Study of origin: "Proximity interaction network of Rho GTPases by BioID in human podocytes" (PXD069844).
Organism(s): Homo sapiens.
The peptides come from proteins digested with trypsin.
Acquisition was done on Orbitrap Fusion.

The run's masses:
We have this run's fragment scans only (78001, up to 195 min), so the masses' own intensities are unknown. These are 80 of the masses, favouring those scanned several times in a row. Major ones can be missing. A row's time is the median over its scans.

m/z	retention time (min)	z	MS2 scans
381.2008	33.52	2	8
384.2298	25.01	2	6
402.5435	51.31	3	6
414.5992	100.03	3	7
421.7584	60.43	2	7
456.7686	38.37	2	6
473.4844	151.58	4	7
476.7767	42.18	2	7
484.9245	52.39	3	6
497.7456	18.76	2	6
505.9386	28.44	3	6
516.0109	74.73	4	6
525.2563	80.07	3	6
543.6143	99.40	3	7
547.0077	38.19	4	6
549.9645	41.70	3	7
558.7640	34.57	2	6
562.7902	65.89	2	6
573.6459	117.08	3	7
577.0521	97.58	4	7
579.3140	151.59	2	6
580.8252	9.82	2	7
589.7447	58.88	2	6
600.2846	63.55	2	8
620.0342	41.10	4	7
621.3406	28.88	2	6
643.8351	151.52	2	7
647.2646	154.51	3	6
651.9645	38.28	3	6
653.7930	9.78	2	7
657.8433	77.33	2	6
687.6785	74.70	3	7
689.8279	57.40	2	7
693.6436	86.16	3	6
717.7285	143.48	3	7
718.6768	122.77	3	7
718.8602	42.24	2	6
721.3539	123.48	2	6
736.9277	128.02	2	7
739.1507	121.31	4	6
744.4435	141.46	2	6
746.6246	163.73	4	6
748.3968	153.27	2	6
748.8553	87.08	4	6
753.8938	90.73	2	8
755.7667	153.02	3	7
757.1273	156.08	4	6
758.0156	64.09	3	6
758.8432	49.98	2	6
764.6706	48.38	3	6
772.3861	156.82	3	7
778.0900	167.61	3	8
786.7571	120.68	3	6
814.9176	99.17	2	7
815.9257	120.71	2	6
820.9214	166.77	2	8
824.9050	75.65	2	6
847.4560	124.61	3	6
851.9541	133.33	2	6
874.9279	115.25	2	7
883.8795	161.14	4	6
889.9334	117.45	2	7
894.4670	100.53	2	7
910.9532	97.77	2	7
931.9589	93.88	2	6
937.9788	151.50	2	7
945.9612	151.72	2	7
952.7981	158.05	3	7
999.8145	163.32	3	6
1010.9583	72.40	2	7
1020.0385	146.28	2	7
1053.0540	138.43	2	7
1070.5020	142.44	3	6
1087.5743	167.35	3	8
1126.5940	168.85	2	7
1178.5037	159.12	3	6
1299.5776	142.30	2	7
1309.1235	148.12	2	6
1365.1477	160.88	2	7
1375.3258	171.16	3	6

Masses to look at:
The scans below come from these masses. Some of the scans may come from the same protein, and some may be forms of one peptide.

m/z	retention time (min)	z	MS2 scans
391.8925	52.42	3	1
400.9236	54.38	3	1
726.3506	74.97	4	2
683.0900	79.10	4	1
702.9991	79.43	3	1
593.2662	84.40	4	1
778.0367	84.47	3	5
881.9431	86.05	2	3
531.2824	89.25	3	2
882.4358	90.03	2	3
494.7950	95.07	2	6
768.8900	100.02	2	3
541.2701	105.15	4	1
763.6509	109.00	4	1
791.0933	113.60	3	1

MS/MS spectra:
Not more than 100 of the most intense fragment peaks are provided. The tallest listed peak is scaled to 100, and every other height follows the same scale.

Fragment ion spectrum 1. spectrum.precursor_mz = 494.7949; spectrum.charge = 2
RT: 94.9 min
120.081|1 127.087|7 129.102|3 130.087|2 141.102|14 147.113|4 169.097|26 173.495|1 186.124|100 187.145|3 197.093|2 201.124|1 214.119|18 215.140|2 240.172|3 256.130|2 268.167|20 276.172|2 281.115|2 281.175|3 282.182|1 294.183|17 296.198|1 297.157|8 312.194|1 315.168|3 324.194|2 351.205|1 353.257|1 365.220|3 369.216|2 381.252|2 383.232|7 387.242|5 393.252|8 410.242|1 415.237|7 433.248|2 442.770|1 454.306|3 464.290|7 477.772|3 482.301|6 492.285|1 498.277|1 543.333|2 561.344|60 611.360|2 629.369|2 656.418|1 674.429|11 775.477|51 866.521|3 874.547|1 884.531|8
Peptide candidates: {"NVTLPAVFK": "confident, 99%"}
Matched peaks: y1 at 147.11, y2 at 294.18, y3 at 393.25, y4 at 464.29, y5 at 561.34, y5 2+ at 281.18, y6 at 674.43, y7 at 775.48, y8 at 874.55, b2 at 214.12, b3 at 315.17, y1-H2O at 129.10, y1-NH3 at 130.09, y2-H2O at 276.17, b2-NH3 at 197.09, b3-H2O at 297.16, b4-H2O at 410.24, a2 at 186.12, int. PA-CO at 141.10, int. PA at 169.10, int. TL-CO at 187.15, int. VT at 201.12, int. TL at 215.14, int. PAV at 268.17, int. LPA at 282.18, int. TLP at 312.19, int. LPAV at 381.25, int. TLPA at 383.23, int. PAVF at 415.24, F immonium at 120.08

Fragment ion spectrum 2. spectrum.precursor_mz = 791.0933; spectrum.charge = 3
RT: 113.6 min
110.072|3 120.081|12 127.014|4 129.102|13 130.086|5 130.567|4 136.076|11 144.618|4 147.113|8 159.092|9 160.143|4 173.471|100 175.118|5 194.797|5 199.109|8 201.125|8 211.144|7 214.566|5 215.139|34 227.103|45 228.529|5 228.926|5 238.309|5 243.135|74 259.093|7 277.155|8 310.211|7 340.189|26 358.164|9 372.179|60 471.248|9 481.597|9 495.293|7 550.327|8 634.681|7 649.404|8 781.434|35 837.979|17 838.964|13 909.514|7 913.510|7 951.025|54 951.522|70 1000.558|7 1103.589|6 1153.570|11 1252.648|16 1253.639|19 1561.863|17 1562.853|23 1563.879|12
Peptide candidates: {"IEEVPELPLVVEDK(cm)VEGYKK": "possible, 60%", "IEEVPELPLVVEDKVEGYK(cm)K": "unlikely, 10%"}
The peaks do not settle the modification site.
Matched peaks for the leading candidate: y1 at 147.11, y4 at 495.29, y7 at 909.51, y9 at 1153.57, y10 at 1252.65, y13 at 1561.86, y13 2+ at 781.43, y14 2+ at 837.98, y16 2+ at 951.03, y17 2+ at 1000.56, b2 at 243.14, b3 at 372.18, b4 at 471.25, y1-H2O at 129.10, y1-NH3 at 130.09, a2 at 215.14, int. PE-CO at 199.11, int. LP at 211.14, int. PE at 227.10, int. EE at 259.09, int. PEL at 340.19, int. EEV at 358.16, int. PELPL at 550.33, Y immonium at 136.08, y16 2+ 13C at 951.52, y13 13C at 1562.85

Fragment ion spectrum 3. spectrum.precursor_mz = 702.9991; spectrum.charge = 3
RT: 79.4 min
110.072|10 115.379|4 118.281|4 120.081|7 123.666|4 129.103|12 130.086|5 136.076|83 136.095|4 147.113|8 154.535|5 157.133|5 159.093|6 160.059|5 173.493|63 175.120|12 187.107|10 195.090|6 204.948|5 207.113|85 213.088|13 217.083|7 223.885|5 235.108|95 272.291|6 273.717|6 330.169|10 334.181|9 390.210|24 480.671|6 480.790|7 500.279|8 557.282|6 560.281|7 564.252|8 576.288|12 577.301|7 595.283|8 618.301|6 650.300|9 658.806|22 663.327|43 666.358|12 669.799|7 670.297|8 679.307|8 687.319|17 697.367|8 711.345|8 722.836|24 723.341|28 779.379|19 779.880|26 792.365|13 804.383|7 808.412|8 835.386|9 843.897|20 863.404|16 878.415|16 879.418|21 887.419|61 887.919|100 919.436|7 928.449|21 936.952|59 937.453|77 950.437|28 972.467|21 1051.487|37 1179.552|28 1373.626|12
Peptide candidates: {"YAVSELAGHQTSAESWGTGR": "confident, 99%"}
Matched peaks: y1 at 175.12, y4 at 390.21, y5 at 576.29, y7 at 792.37, y8 at 863.40, y9 at 950.44, y10 at 1051.49, y11 at 1179.55, y12 2+ at 658.81, y13 at 1373.63, y13 2+ at 687.32, y15 2+ at 779.38, y16 2+ at 843.90, y17 2+ at 887.42, y18 2+ at 936.95, y19 2+ at 972.47, b2 at 235.11, b3 at 334.18, b6 at 663.33, b9 at 928.45, b14 2+ at 722.84, b17 2+ at 887.92, y12-NH3 2+ at 650.30, y16-NH3 2+ at 835.39, y17-H2O 2+ at 878.42, a2 at 207.11, int. VS at 187.11, int. GH at 195.09, int. SE at 217.08, int. SEL at 330.17, H immonium at 110.07, Y immonium at 136.08, W immonium at 159.09, b14 2+ 13C at 723.34, y15 2+ 13C at 779.88, y18 2+ 13C at 937.45

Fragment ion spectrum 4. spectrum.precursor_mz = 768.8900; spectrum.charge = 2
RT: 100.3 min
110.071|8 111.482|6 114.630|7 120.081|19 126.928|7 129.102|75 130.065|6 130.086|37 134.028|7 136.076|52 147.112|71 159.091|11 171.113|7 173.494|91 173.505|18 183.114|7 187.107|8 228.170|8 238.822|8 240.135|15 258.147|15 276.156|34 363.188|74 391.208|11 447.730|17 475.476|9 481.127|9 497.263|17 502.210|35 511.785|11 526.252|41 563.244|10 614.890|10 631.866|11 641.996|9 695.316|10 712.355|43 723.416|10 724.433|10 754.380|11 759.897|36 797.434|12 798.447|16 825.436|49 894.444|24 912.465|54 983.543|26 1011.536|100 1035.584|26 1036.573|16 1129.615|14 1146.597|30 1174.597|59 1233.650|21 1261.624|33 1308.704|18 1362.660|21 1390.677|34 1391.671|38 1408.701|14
Peptide candidates: {"(ac)-AC(cm)ARPLISVYSEK": "confident, 99%"}
Matched peaks: y1 at 147.11, y2 at 276.16, y3 at 363.19, y4 at 526.25, y9 at 1035.58, y11 2+ at 631.87, b4 at 502.21, b6 at 712.36, b7 at 825.44, b8 at 912.47, b9 at 1011.54, b10 at 1174.60, b11 at 1261.62, b12 at 1390.68, y1-H2O at 129.10, y1-NH3 at 130.09, y2-H2O at 258.15, b6-NH3 at 695.32, b8-H2O at 894.44, b8-H2O 2+ at 447.73, b9-H2O 2+ at 497.26, a7 at 797.43, a9 at 983.54, a10 at 1146.60, prec-H2O 2+ at 759.90, int. SV at 187.11, Y immonium at 136.08, b12 13C at 1391.67

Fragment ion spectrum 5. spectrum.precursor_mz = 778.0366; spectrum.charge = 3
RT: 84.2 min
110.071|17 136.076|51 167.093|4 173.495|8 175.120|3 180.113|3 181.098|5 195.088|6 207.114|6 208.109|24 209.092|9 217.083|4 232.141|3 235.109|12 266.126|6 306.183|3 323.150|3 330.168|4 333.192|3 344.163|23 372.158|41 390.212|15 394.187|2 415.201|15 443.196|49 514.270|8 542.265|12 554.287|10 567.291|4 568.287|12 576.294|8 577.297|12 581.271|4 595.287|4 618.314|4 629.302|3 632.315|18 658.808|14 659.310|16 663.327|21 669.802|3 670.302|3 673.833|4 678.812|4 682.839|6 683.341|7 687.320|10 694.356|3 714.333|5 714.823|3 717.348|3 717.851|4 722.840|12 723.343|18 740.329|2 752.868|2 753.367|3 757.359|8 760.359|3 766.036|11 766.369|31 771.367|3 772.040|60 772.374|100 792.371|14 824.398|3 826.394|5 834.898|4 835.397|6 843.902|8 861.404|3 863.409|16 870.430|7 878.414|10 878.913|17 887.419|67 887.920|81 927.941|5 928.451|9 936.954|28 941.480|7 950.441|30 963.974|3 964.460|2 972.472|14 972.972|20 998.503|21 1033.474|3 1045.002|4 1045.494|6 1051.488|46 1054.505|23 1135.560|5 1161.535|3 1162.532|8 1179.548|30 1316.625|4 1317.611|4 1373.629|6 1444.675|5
Against scan 3, the neutral mass is about 225.11 Da heavier. Recurring here: scan 3's y11, y12 2+, y13, y13 2+, y16 2+, y17 2+, y18 2+ and y19 2+. Moved by the same mass, divided by the ion's charge: that scan's b14 2+ to 835.40 (b16 2+ here).
Peptide candidates: {"QPYAVSELAGHQTSAESWGTGR": "confident, 99%"}
Matched peaks: y1 at 175.12, y2 at 232.14, y3 at 333.19, y4 at 390.21, y5 at 576.29, y6 at 663.33, y7 at 792.37, y8 at 863.41, y9 at 950.44, y10 at 1051.49, y11 at 1179.55, y12 2+ at 658.81, y13 at 1373.63, y13 2+ at 687.32, y14 at 1444.68, y14 2+ at 722.84, y16 2+ at 843.90, y17 2+ at 887.42, y18 2+ at 936.95, y19 2+ at 972.47, b11 2+ at 577.30, b16 2+ at 835.40, b17 2+ at 878.91, y10-H2O at 1033.47, y11-H2O at 1161.54, y11-NH3 at 1162.53, y11-H2O 2+ at 581.27, y13-NH3 2+ at 678.81, y16-H2O 2+ at 834.90, y17-H2O 2+ at 878.41, y18-H2O 2+ at 927.94, y20-H2O 2+ at 1045.00, y20-NH3 2+ at 1045.49, b2-H2O at 208.11, b2-NH3 at 209.09, b3-NH3 at 372.16, b4-NH3 at 443.20, b5-NH3 at 542.27, b6-NH3 at 629.30, b7-H2O at 757.36, b9-H2O at 941.48, b10-H2O at 998.50, b11-H2O at 1135.56, b11-H2O 2+ at 568.29, b12-H2O 2+ at 632.32, b13-H2O 2+ at 682.84, b16-H2O 2+ at 826.39, prec-H2O 3+ at 772.04, prec-NH3 3+ at 772.37, int. GH-CO at 167.09, int. GH at 195.09, int. YA-CO at 207.11, int. SE at 217.08, int. YA at 235.11, int. HQ at 266.13, int. GHQ at 323.15, int. SEL at 330.17, int. AGHQ at 394.19, H immonium at 110.07, Y immonium at 136.08, y12 2+ 13C at 659.31, b13-H2O 2+ 13C at 683.34, y14 2+ 13C at 723.34, y17 2+ 13C at 887.92, y19 2+ 13C at 972.97

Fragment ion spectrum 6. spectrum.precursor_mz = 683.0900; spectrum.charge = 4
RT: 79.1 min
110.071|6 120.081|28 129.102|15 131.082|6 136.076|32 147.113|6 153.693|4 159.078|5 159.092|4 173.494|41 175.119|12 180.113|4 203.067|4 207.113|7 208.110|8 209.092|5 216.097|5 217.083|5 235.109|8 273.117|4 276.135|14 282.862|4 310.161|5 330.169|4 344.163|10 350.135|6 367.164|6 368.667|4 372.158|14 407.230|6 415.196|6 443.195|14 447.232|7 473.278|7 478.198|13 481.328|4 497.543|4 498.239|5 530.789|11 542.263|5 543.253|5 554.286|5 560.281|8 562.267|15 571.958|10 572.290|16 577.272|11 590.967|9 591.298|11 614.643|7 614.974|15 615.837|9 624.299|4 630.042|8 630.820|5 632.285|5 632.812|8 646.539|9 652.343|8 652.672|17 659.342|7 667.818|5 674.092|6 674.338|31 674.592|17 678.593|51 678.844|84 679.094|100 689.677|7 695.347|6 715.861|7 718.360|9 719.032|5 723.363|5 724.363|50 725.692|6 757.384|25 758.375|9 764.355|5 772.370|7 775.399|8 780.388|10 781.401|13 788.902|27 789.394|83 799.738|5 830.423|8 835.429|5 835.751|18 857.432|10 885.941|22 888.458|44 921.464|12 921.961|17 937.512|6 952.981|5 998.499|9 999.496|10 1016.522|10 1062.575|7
Against scan 5, this peptide measures about 397.24 Da heavier. Recurring here: that scan's y1. Moved by the same mass, divided by the ion's charge: scan 5's y12 2+ to 857.43 (y16 2+ here), y13 2+ to 885.94 (y17 2+ here), y14 2+ to 921.46 (y18 2+ here).
Peptide candidates: {"QPYAVSELAGHQTSAESWGTGRAVAR": "confident, 99%"}
Matched peaks: y1 at 175.12, y10 2+ at 530.79, y12 2+ at 630.82, y13 2+ at 674.34, y15 2+ at 788.90, y16 2+ at 857.43, y16 3+ at 571.96, y17 2+ at 885.94, y17 3+ at 590.97, y18 2+ at 921.46, y18 3+ at 614.64, y19 3+ at 652.34, y20 3+ at 695.35, y21 3+ at 724.36, y22 3+ at 757.38, y24 3+ at 835.43, b8 at 888.46, b10 at 1016.52, y14-H2O 2+ at 715.86, y15-NH3 2+ at 780.39, b2-H2O at 208.11, b2-NH3 at 209.09, b3-NH3 at 372.16, b4-NH3 at 443.20, b5-NH3 at 542.26, b10-H2O at 998.50, b10-NH3 at 999.50, b12-NH3 2+ at 632.81, prec-H2O 4+ at 678.59, prec-NH3 4+ at 678.84, int. SA-CO at 131.08, int. SA at 159.08, int. YA-CO at 207.11, int. GTG at 216.10, int. SE at 217.08, int. YA at 235.11, int. SEL at 330.17, H immonium at 110.07, Y immonium at 136.08, W immonium at 159.09, y16 3+ 13C at 572.29, y17 3+ 13C at 591.30, y18 3+ 13C at 614.97, y19 3+ 13C at 652.67, prec-NH3 4+ 13C at 679.09, y18 2+ 13C at 921.96

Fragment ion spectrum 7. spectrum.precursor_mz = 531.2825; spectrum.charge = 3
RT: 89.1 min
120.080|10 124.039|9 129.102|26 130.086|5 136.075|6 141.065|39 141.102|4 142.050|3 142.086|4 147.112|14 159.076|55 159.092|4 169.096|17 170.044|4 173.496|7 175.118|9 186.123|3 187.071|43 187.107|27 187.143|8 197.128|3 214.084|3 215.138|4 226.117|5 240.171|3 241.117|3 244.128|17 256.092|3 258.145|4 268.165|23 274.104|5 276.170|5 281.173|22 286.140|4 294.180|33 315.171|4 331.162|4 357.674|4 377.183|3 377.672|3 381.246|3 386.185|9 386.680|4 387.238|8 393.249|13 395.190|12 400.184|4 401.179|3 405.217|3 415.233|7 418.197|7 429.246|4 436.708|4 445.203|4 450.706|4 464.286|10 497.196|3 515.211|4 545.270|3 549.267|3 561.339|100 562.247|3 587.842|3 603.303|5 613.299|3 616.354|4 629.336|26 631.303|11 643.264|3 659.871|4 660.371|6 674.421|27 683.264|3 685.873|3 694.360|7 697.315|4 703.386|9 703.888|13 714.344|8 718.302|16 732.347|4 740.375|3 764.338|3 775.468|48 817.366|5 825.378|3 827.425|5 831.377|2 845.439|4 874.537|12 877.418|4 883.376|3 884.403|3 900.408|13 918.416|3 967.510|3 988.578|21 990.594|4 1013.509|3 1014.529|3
Against scan 1, the neutral mass is about 603.25 Da heavier. Recurring here: that scan's y2, y3, y4, y5, y5 2+, y6, y7 and y8. Moved by the same mass: scan 1's b2 to 817.37 (b8 here), b3 to 918.42 (b9 here).
Peptide candidates: {"GESSGK(cm)NVTLPAVFK": "likely, 75%"}
Matched peaks: y1 at 147.11, y2 at 294.18, y3 at 393.25, y3 2+ at 197.13, y4 at 464.29, y5 at 561.34, y5 2+ at 281.17, y6 at 674.42, y7 at 775.47, y8 at 874.54, y9 at 988.58, y10 2+ at 587.84, y11 2+ at 616.35, y12 2+ at 659.87, y13 2+ at 703.39, b2 at 187.07, b3 at 274.10, b7 at 718.30, b8 at 817.37, b9 at 918.42, y1-H2O at 129.10, y1-NH3 at 130.09, y2-H2O at 276.17, b3-H2O at 256.09, b8-H2O 2+ at 400.18, b9-H2O at 900.41, b9-H2O 2+ at 450.71, a2 at 159.08, int. PA-CO at 141.10, int. PA at 169.10, int. TL-CO at 187.14, int. TL at 215.14, int. GK(cm) at 244.13, int. PAV at 268.17, int. SGK(cm) at 331.16, int. LPAV at 381.25, int. PAVF at 415.23, int. SGK(cm)N at 445.20, F immonium at 120.08, y12 2+ 13C at 660.37, y13 2+ 13C at 703.89

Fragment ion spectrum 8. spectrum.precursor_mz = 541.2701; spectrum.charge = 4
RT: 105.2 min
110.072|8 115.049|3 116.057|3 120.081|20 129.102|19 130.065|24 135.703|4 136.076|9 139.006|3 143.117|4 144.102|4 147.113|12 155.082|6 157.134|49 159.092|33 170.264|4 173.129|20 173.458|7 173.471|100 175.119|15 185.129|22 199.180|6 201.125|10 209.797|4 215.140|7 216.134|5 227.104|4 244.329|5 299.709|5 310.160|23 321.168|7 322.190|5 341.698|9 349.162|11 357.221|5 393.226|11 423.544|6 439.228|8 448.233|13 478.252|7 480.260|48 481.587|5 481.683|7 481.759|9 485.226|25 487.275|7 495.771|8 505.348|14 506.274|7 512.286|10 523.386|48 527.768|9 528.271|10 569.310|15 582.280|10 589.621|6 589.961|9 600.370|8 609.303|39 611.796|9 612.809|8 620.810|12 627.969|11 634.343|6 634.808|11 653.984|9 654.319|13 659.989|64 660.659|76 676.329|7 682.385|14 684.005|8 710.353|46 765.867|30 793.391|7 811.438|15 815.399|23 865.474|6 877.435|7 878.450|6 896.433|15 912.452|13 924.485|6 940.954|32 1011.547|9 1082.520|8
Peptide candidates: {"LAPGGHVGRFC(cm)IWTESAFR": "confident, 99%"}
Matched peaks: y1 at 175.12, y2 at 322.19, y3 at 393.23, y4 at 480.26, y5 at 609.30, y6 at 710.35, y7 at 896.43, y12 2+ at 765.87, y13 2+ at 815.40, y14 3+ at 589.62, y16 2+ at 940.95, y17 3+ at 659.99, b2 at 185.13, a2 at 157.13, int. PGGH at 349.16, int. PGGHV at 448.23, H immonium at 110.07, F immonium at 120.08, W immonium at 159.09, y14 3+ 13C at 589.96

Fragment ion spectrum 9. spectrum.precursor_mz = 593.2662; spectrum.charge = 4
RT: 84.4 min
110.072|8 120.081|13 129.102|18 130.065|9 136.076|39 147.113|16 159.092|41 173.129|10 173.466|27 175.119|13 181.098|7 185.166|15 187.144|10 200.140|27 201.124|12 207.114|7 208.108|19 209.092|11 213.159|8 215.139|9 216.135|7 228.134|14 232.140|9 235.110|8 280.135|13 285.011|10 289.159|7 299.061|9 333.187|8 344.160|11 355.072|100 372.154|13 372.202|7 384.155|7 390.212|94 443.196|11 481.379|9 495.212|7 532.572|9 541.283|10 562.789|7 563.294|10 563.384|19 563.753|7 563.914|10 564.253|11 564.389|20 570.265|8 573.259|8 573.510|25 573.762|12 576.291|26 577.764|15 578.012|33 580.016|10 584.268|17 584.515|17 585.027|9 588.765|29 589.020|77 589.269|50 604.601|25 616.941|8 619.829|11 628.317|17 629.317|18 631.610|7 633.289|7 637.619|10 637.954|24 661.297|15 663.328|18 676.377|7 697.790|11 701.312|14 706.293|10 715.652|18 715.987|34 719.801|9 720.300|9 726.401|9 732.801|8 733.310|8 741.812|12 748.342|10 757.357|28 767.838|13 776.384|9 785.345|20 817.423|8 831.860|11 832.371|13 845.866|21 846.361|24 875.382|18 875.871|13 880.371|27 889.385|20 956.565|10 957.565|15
Relative to scan 5, this peptide measures about 37.95 Da heavier. Recurring here: scan 5's y1, y2, y3, y4, y5 and y6. Shifted by that mass, divided by the ion's charge: that scan's y13 2+ to 706.29, y14 2+ to 741.81.
Peptide candidates: {"QPYAVSELAGHQTSAESWGTGR, carrying a calcium ion in place of two protons (+37.947 Da) at an undetermined site": "probable, 90%"}
Matched peaks: y1 at 175.12, y2 at 232.14, y3 at 333.19, y4 at 390.21, y5 at 576.29, y6 at 663.33, y13 2+ at 706.29, y14 2+ at 741.81, y15 3+ at 532.57, y17 3+ at 604.60, y18 3+ at 637.62, y19 3+ at 661.30, y20 3+ at 715.65, y4-H2O at 372.20, y5-NH3 2+ at 280.14, y14-H2O 2+ at 732.80, b2-H2O at 208.11, b2-NH3 at 209.09, b3-NH3 at 372.15, b4-NH3 at 443.20, b5-H2O at 541.28, b6-H2O at 628.32, b7-H2O at 757.36, b16-NH3 2+ at 845.87, b17-NH3 2+ at 889.39, prec-H2O 4+ at 588.77, prec-NH3 4+ at 589.02, H immonium at 110.07, Y immonium at 136.08, W immonium at 159.09, prec-NH3 4+ 13C at 589.27, y20 3+ 13C at 715.99, y14-H2O 2+ 13C at 733.31, b16-NH3 2+ 13C at 846.36

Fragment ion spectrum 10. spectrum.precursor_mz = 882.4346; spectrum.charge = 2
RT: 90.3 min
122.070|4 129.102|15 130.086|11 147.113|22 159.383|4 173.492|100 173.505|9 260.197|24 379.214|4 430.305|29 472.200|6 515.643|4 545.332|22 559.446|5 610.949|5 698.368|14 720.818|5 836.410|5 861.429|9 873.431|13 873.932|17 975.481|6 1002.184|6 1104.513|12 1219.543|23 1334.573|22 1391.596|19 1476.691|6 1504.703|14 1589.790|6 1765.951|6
Peptide candidates: {"RGPC(cm)IIYNEDN(deam)GIIK": "confident, 99%"}
Matched peaks: y1 at 147.11, y2 at 260.20, y4 at 430.31, y5 at 545.33, b4 at 472.20, b6 at 698.37, b7 at 861.43, b8 at 975.48, b9 at 1104.51, b10 at 1219.54, b11 at 1334.57, b12 at 1391.60, y1-H2O at 129.10, y1-NH3 at 130.09, prec-H2O 2+ at 873.43, prec-NH3 2+ at 873.93

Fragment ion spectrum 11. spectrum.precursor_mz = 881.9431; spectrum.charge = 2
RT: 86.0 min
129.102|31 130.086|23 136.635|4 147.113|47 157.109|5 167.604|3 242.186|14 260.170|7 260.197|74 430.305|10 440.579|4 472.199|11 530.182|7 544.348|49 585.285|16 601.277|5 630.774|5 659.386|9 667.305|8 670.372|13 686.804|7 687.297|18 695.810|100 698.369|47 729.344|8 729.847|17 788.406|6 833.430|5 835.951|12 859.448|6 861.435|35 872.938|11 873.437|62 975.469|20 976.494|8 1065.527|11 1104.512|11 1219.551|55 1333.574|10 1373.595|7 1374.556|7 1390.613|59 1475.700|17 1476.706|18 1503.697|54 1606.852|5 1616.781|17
Against scan 10, this peptide measures about 0.98 Da lighter. Shared peaks include that scan's b6, b7, b8, b9, b10, y1, y2 and y4. Shifted by that mass: that scan's b11 to 1333.57, b12 to 1390.61, y5 to 544.35.
Peptide candidates: {"RGPC(cm)IIYNEDNGIIK": "confident, 99%"}
Matched peaks: y1 at 147.11, y2 at 260.20, y4 at 430.31, y5 at 544.35, y9 at 1065.53, b4 at 472.20, b5 at 585.29, b6 at 698.37, b7 at 861.44, b8 at 975.47, b9 at 1104.51, b10 at 1219.55, b11 at 1333.57, b11 2+ at 667.31, b12 at 1390.61, b12 2+ at 695.81, b13 at 1503.70, b14 at 1616.78, y1-H2O at 129.10, y1-NH3 at 130.09, y2-H2O at 242.19, b10-H2O 2+ at 601.28, b12-NH3 at 1373.60, b12-H2O 2+ at 686.80, b12-NH3 2+ at 687.30, a6 at 670.37, a13 at 1475.70, prec-H2O 2+ at 872.94, prec-NH3 2+ at 873.44, a13 13C at 1476.71

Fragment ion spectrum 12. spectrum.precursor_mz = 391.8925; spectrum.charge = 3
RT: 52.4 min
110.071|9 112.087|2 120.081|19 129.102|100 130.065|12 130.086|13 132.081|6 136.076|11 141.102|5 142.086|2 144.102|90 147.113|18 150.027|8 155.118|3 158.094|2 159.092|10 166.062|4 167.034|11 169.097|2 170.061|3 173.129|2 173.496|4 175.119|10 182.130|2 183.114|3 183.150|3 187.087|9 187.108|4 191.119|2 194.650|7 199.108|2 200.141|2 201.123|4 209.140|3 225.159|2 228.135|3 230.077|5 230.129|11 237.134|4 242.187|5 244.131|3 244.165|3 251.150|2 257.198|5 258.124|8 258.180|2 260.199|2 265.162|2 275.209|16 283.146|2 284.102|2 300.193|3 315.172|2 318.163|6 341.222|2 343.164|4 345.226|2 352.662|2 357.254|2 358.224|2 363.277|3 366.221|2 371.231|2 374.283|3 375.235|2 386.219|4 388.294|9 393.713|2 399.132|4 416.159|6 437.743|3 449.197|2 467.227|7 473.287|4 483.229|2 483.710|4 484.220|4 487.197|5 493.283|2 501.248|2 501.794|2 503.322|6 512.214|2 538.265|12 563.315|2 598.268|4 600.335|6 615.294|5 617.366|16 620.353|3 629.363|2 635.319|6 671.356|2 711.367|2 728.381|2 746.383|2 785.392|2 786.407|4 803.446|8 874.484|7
Peptide candidates: {"LK(cm)AWNDIKK": "likely, 65%"}
Matched peaks: y1 at 147.11, y2 at 275.21, y3 at 388.29, y3 2+ at 194.65, y4 at 503.32, y5 at 617.37, y6 at 803.45, y7 at 874.48, y7 2+ at 437.74, b2 at 300.19, b3 at 371.23, b5 at 671.36, y1-H2O at 129.10, y1-NH3 at 130.09, y2-H2O at 257.20, y2-NH3 at 258.18, y5-NH3 at 600.34, y6-NH3 2+ at 393.71, b2-NH3 2+ at 142.09, prec-NH3 3+ at 386.22, int. NDI at 343.16, int. WND at 416.16, int. AWND at 487.20, W immonium at 159.09

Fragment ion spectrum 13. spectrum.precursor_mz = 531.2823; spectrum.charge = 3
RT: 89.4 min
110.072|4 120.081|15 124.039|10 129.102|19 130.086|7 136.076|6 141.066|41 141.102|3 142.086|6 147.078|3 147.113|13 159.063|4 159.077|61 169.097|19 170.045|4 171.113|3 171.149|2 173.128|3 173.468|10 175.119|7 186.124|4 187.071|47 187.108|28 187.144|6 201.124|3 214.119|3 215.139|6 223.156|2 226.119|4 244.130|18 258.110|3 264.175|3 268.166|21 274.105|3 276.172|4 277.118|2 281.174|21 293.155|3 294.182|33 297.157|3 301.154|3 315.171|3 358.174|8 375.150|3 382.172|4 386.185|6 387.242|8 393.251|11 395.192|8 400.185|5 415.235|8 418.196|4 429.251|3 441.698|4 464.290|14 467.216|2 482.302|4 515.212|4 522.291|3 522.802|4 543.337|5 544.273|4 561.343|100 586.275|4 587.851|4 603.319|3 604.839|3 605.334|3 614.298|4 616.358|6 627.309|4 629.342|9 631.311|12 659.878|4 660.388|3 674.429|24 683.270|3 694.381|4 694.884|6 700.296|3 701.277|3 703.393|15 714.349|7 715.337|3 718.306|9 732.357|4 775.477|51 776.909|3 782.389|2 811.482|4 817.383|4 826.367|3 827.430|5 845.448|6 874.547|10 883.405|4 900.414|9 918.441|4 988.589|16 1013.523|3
Compared with scan 1, this peptide measures about 603.25 Da heavier. The peaks in common include scan 1's y2, y3, y4, y5, y5 2+, y6, y7 and y8. Moved by the same mass: that scan's b2 to 817.38 (b8 here).
Peptide candidates: {"GESSGK(cm)NVTLPAVFK": "likely, 75%"}
Matched peaks: y1 at 147.11, y2 at 294.18, y3 at 393.25, y4 at 464.29, y5 at 561.34, y5 2+ at 281.17, y6 at 674.43, y7 at 775.48, y8 at 874.55, y9 at 988.59, y10 2+ at 587.85, y11 2+ at 616.36, y12 2+ at 659.88, y13 2+ at 703.39, b2 at 187.07, b3 at 274.11, b7 at 718.31, b8 at 817.38, y1-H2O at 129.10, y1-NH3 at 130.09, y2-H2O at 276.17, y13-H2O 2+ at 694.38, y13-NH3 2+ at 694.88, b7-H2O at 700.30, b7-NH3 at 701.28, b8-H2O 2+ at 400.19, b9-H2O at 900.41, a2 at 159.08, int. PA-CO at 141.10, int. PA at 169.10, int. AV at 171.11, int. VT-CO at 173.13, int. NV-CO at 186.12, int. TL-CO at 187.14, int. VT at 201.12, int. NV at 214.12, int. TL at 215.14, int. GK(cm) at 244.13, int. PAV at 268.17, int. NVT-H2O at 297.16, int. K(cm)N at 301.15, int. NVT at 315.17, int. GK(cm)N at 358.17, int. PAVF at 415.24, int. SSGK(cm) at 418.20, F immonium at 120.08

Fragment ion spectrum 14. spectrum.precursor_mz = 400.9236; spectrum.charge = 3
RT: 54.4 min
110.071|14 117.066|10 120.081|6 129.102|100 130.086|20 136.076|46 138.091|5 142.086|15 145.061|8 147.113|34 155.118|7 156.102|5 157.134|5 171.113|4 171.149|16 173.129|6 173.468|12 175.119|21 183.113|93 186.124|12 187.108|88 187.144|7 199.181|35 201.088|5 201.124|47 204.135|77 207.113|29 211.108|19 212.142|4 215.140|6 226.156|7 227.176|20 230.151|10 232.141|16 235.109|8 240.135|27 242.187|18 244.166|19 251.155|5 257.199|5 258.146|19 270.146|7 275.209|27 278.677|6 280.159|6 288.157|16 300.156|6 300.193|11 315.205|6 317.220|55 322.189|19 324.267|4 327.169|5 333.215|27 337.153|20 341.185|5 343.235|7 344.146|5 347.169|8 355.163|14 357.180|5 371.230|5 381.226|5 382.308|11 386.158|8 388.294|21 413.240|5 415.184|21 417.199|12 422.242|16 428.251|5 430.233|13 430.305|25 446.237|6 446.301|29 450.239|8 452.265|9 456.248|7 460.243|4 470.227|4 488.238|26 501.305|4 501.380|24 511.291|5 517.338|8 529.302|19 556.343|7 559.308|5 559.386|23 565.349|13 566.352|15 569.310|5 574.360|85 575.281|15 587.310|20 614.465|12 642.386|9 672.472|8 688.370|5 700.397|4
Peptide candidates: {"TKEAVLLLK(cm)K": "unlikely, 30%", "TK(cm)EAVLLLKK": "unlikely, 10%"}
The peaks do not settle the modification site.
Matched peaks for the leading candidate: y1 at 147.11, y2 at 333.22, y3 at 446.30, y4 at 559.39, y5 at 672.47, b2 at 230.15, b4 at 430.23, b5 at 529.30, b6 at 642.39, y1-H2O at 129.10, y1-NH3 at 130.09, y2-H2O at 315.21, y3-NH3 2+ at 215.14, b2-H2O at 212.14, b3-H2O at 341.19, b5-H2O at 511.29, a5 at 501.31

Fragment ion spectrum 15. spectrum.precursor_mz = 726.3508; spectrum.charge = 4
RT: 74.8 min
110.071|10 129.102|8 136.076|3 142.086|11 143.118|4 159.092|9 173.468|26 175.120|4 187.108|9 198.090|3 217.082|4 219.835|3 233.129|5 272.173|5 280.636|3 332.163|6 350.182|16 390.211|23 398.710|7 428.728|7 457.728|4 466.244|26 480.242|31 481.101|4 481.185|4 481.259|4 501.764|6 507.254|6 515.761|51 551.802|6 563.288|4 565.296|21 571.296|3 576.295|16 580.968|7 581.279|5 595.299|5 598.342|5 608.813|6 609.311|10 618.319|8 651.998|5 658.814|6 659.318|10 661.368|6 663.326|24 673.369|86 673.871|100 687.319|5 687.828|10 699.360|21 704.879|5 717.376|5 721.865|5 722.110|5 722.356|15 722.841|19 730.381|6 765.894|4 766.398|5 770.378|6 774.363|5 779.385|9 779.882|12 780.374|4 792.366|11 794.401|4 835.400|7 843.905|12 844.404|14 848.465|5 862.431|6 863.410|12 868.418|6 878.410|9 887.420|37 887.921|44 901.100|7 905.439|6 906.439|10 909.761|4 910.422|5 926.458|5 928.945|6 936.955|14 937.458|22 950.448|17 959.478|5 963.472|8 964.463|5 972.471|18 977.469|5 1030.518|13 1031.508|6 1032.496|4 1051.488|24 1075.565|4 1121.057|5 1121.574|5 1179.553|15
Compared with scan 5, the neutral mass is about 570.29 Da heavier. The peaks in common include that scan's y11, y12 2+, y13 2+, y14 2+, y16 2+, y17 2+, y18 2+ and y19 2+. Shifted by that mass, divided by the ion's charge: scan 5's b11 2+ to 862.43 (b15 2+ here).
Peptide candidates: {"K(cm)NNRQPYAVSELAGHQTSAESWGTGR": "likely, 70%"}
Matched peaks: y1 at 175.12, y4 at 390.21, y5 at 576.30, y6 at 663.33, y6 2+ at 332.16, y7 at 792.37, y8 at 863.41, y9 at 950.45, y10 at 1051.49, y11 at 1179.55, y12 2+ at 658.81, y13 2+ at 687.32, y14 2+ at 722.84, y15 2+ at 779.39, y16 2+ at 843.91, y17 2+ at 887.42, y18 2+ at 936.96, y19 2+ at 972.47, b4 at 571.30, b5 at 699.36, b5 2+ at 350.18, b6 2+ at 398.71, b7 at 959.48, b7 2+ at 480.24, b8 at 1030.52, b8 2+ at 515.76, b9 2+ at 565.30, b10 2+ at 608.81, b15 2+ at 862.43, b16 2+ at 926.46, y7-H2O at 774.36, y11-H2O 2+ at 581.28, y15-H2O 2+ at 770.38, y16-NH3 2+ at 835.40, y17-H2O 2+ at 878.41, y19-H2O 2+ at 963.47, b8-NH3 2+ at 507.25, prec-H2O 4+ at 721.87, prec-NH3 4+ at 722.11, int. VS at 187.11, int. SE at 217.08, H immonium at 110.07, Y immonium at 136.08, W immonium at 159.09, prec-NH3 4+ 13C at 722.36, y15 2+ 13C at 779.88, y16 2+ 13C at 844.40, y17 2+ 13C at 887.92, y18 2+ 13C at 937.46

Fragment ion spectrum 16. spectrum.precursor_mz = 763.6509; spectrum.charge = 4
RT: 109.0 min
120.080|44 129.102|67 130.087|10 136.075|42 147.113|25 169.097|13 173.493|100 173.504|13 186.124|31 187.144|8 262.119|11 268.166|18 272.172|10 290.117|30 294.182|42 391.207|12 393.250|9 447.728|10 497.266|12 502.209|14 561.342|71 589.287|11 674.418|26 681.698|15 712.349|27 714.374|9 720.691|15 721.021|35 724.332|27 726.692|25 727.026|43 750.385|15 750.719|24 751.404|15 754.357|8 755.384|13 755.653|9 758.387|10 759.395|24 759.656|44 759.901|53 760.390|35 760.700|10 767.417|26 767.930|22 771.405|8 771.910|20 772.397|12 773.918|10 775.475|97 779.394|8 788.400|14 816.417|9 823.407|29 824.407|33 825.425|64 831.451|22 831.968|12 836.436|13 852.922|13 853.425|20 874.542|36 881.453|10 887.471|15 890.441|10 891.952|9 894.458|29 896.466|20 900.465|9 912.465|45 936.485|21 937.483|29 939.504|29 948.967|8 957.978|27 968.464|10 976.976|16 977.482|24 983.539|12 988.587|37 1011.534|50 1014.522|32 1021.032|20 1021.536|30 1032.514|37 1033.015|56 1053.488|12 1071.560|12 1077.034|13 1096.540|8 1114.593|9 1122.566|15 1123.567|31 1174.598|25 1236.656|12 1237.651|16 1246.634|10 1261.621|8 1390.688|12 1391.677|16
Against scan 4, the neutral mass is about 1514.81 Da heavier. Shared peaks include that scan's b6, b7, b8, b9, b10, b11, b12 and y1.
Peptide candidates: {"(ac)-AC(cm)ARPLISVYSEKGESSGKNVTLPAVFK": "confident, 99%"}
Matched peaks: y1 at 147.11, y2 at 294.18, y3 at 393.25, y5 at 561.34, y6 at 674.42, y7 at 775.48, y8 at 874.54, y9 at 988.59, y15 2+ at 767.42, y18 2+ at 939.50, y19 2+ at 1021.03, b4 at 502.21, b6 at 712.35, b7 at 825.43, b8 at 912.47, b9 at 1011.53, b10 at 1174.60, b11 at 1261.62, b12 at 1390.69, b14 2+ at 788.40, b15 2+ at 852.92, b18 2+ at 968.46, b19 2+ at 1032.51, b20 3+ at 726.69, y1-H2O at 129.10, y1-NH3 at 130.09, y17-NH3 2+ at 887.47, b8-H2O at 894.46, b8-H2O 2+ at 447.73, b9-H2O 2+ at 497.27, b14-H2O 2+ at 779.39, a9 at 983.54, prec-NH3 4+ at 759.40, int. PA at 169.10, int. KG at 186.12, int. PAV at 268.17, F immonium at 120.08, Y immonium at 136.08, b20 3+ 13C at 727.03, b15 2+ 13C at 853.43, y19 2+ 13C at 1021.54, b19 2+ 13C at 1033.02

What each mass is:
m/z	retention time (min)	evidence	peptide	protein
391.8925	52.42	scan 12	LK(cm)AWNDIKK (uncertain)	RPL4, if the peptide is right
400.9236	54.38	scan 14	TKEAVLLLK(cm)K (only a guess)	RPL4, if the peptide is right
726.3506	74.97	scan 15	K(cm)NNRQPYAVSELAGHQTSAESWGTGR (uncertain)	RPL4, if the peptide is right
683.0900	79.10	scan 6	QPYAVSELAGHQTSAESWGTGRAVAR	RPL4
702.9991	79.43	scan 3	YAVSELAGHQTSAESWGTGR	RPL4
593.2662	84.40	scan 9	QPYAVSELAGHQTSAESWGTGR with a calcium ion in place of two protons (+37.947 Da) (unlocalised)	RPL4
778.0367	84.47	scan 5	QPYAVSELAGHQTSAESWGTGR	RPL4
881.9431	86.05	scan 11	RGPC(cm)IIYNEDNGIIK	RPL4
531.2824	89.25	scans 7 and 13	GESSGK(cm)NVTLPAVFK (uncertain)	RPL4, if the peptide is right
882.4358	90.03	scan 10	RGPC(cm)IIYNEDN(deam)GIIK	RPL4
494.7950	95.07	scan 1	NVTLPAVFK	RPL4
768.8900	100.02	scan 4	(ac)-AC(cm)ARPLISVYSEK	RPL4
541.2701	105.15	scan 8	LAPGGHVGRFC(cm)IWTESAFR	RPL4
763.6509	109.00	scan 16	(ac)-AC(cm)ARPLISVYSEKGESSGKNVTLPAVFK	RPL4
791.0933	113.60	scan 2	IEEVPELPLVVEDK(cm)VEGYKK (uncertain)	RPL4, if the peptide is right

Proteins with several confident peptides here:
- Scans 1, 3, 4, 5, 6, 8, 9, 10, 11 and 16: 8 peptides of Large ribosomal subunit protein uL4 (RPL4, P36578). These scans cover residues 2-29, 50-75, 205-219 and 240-258 of its 427 residues. Scans 2, 7, 12, 13, 14 and 15 may belong here too.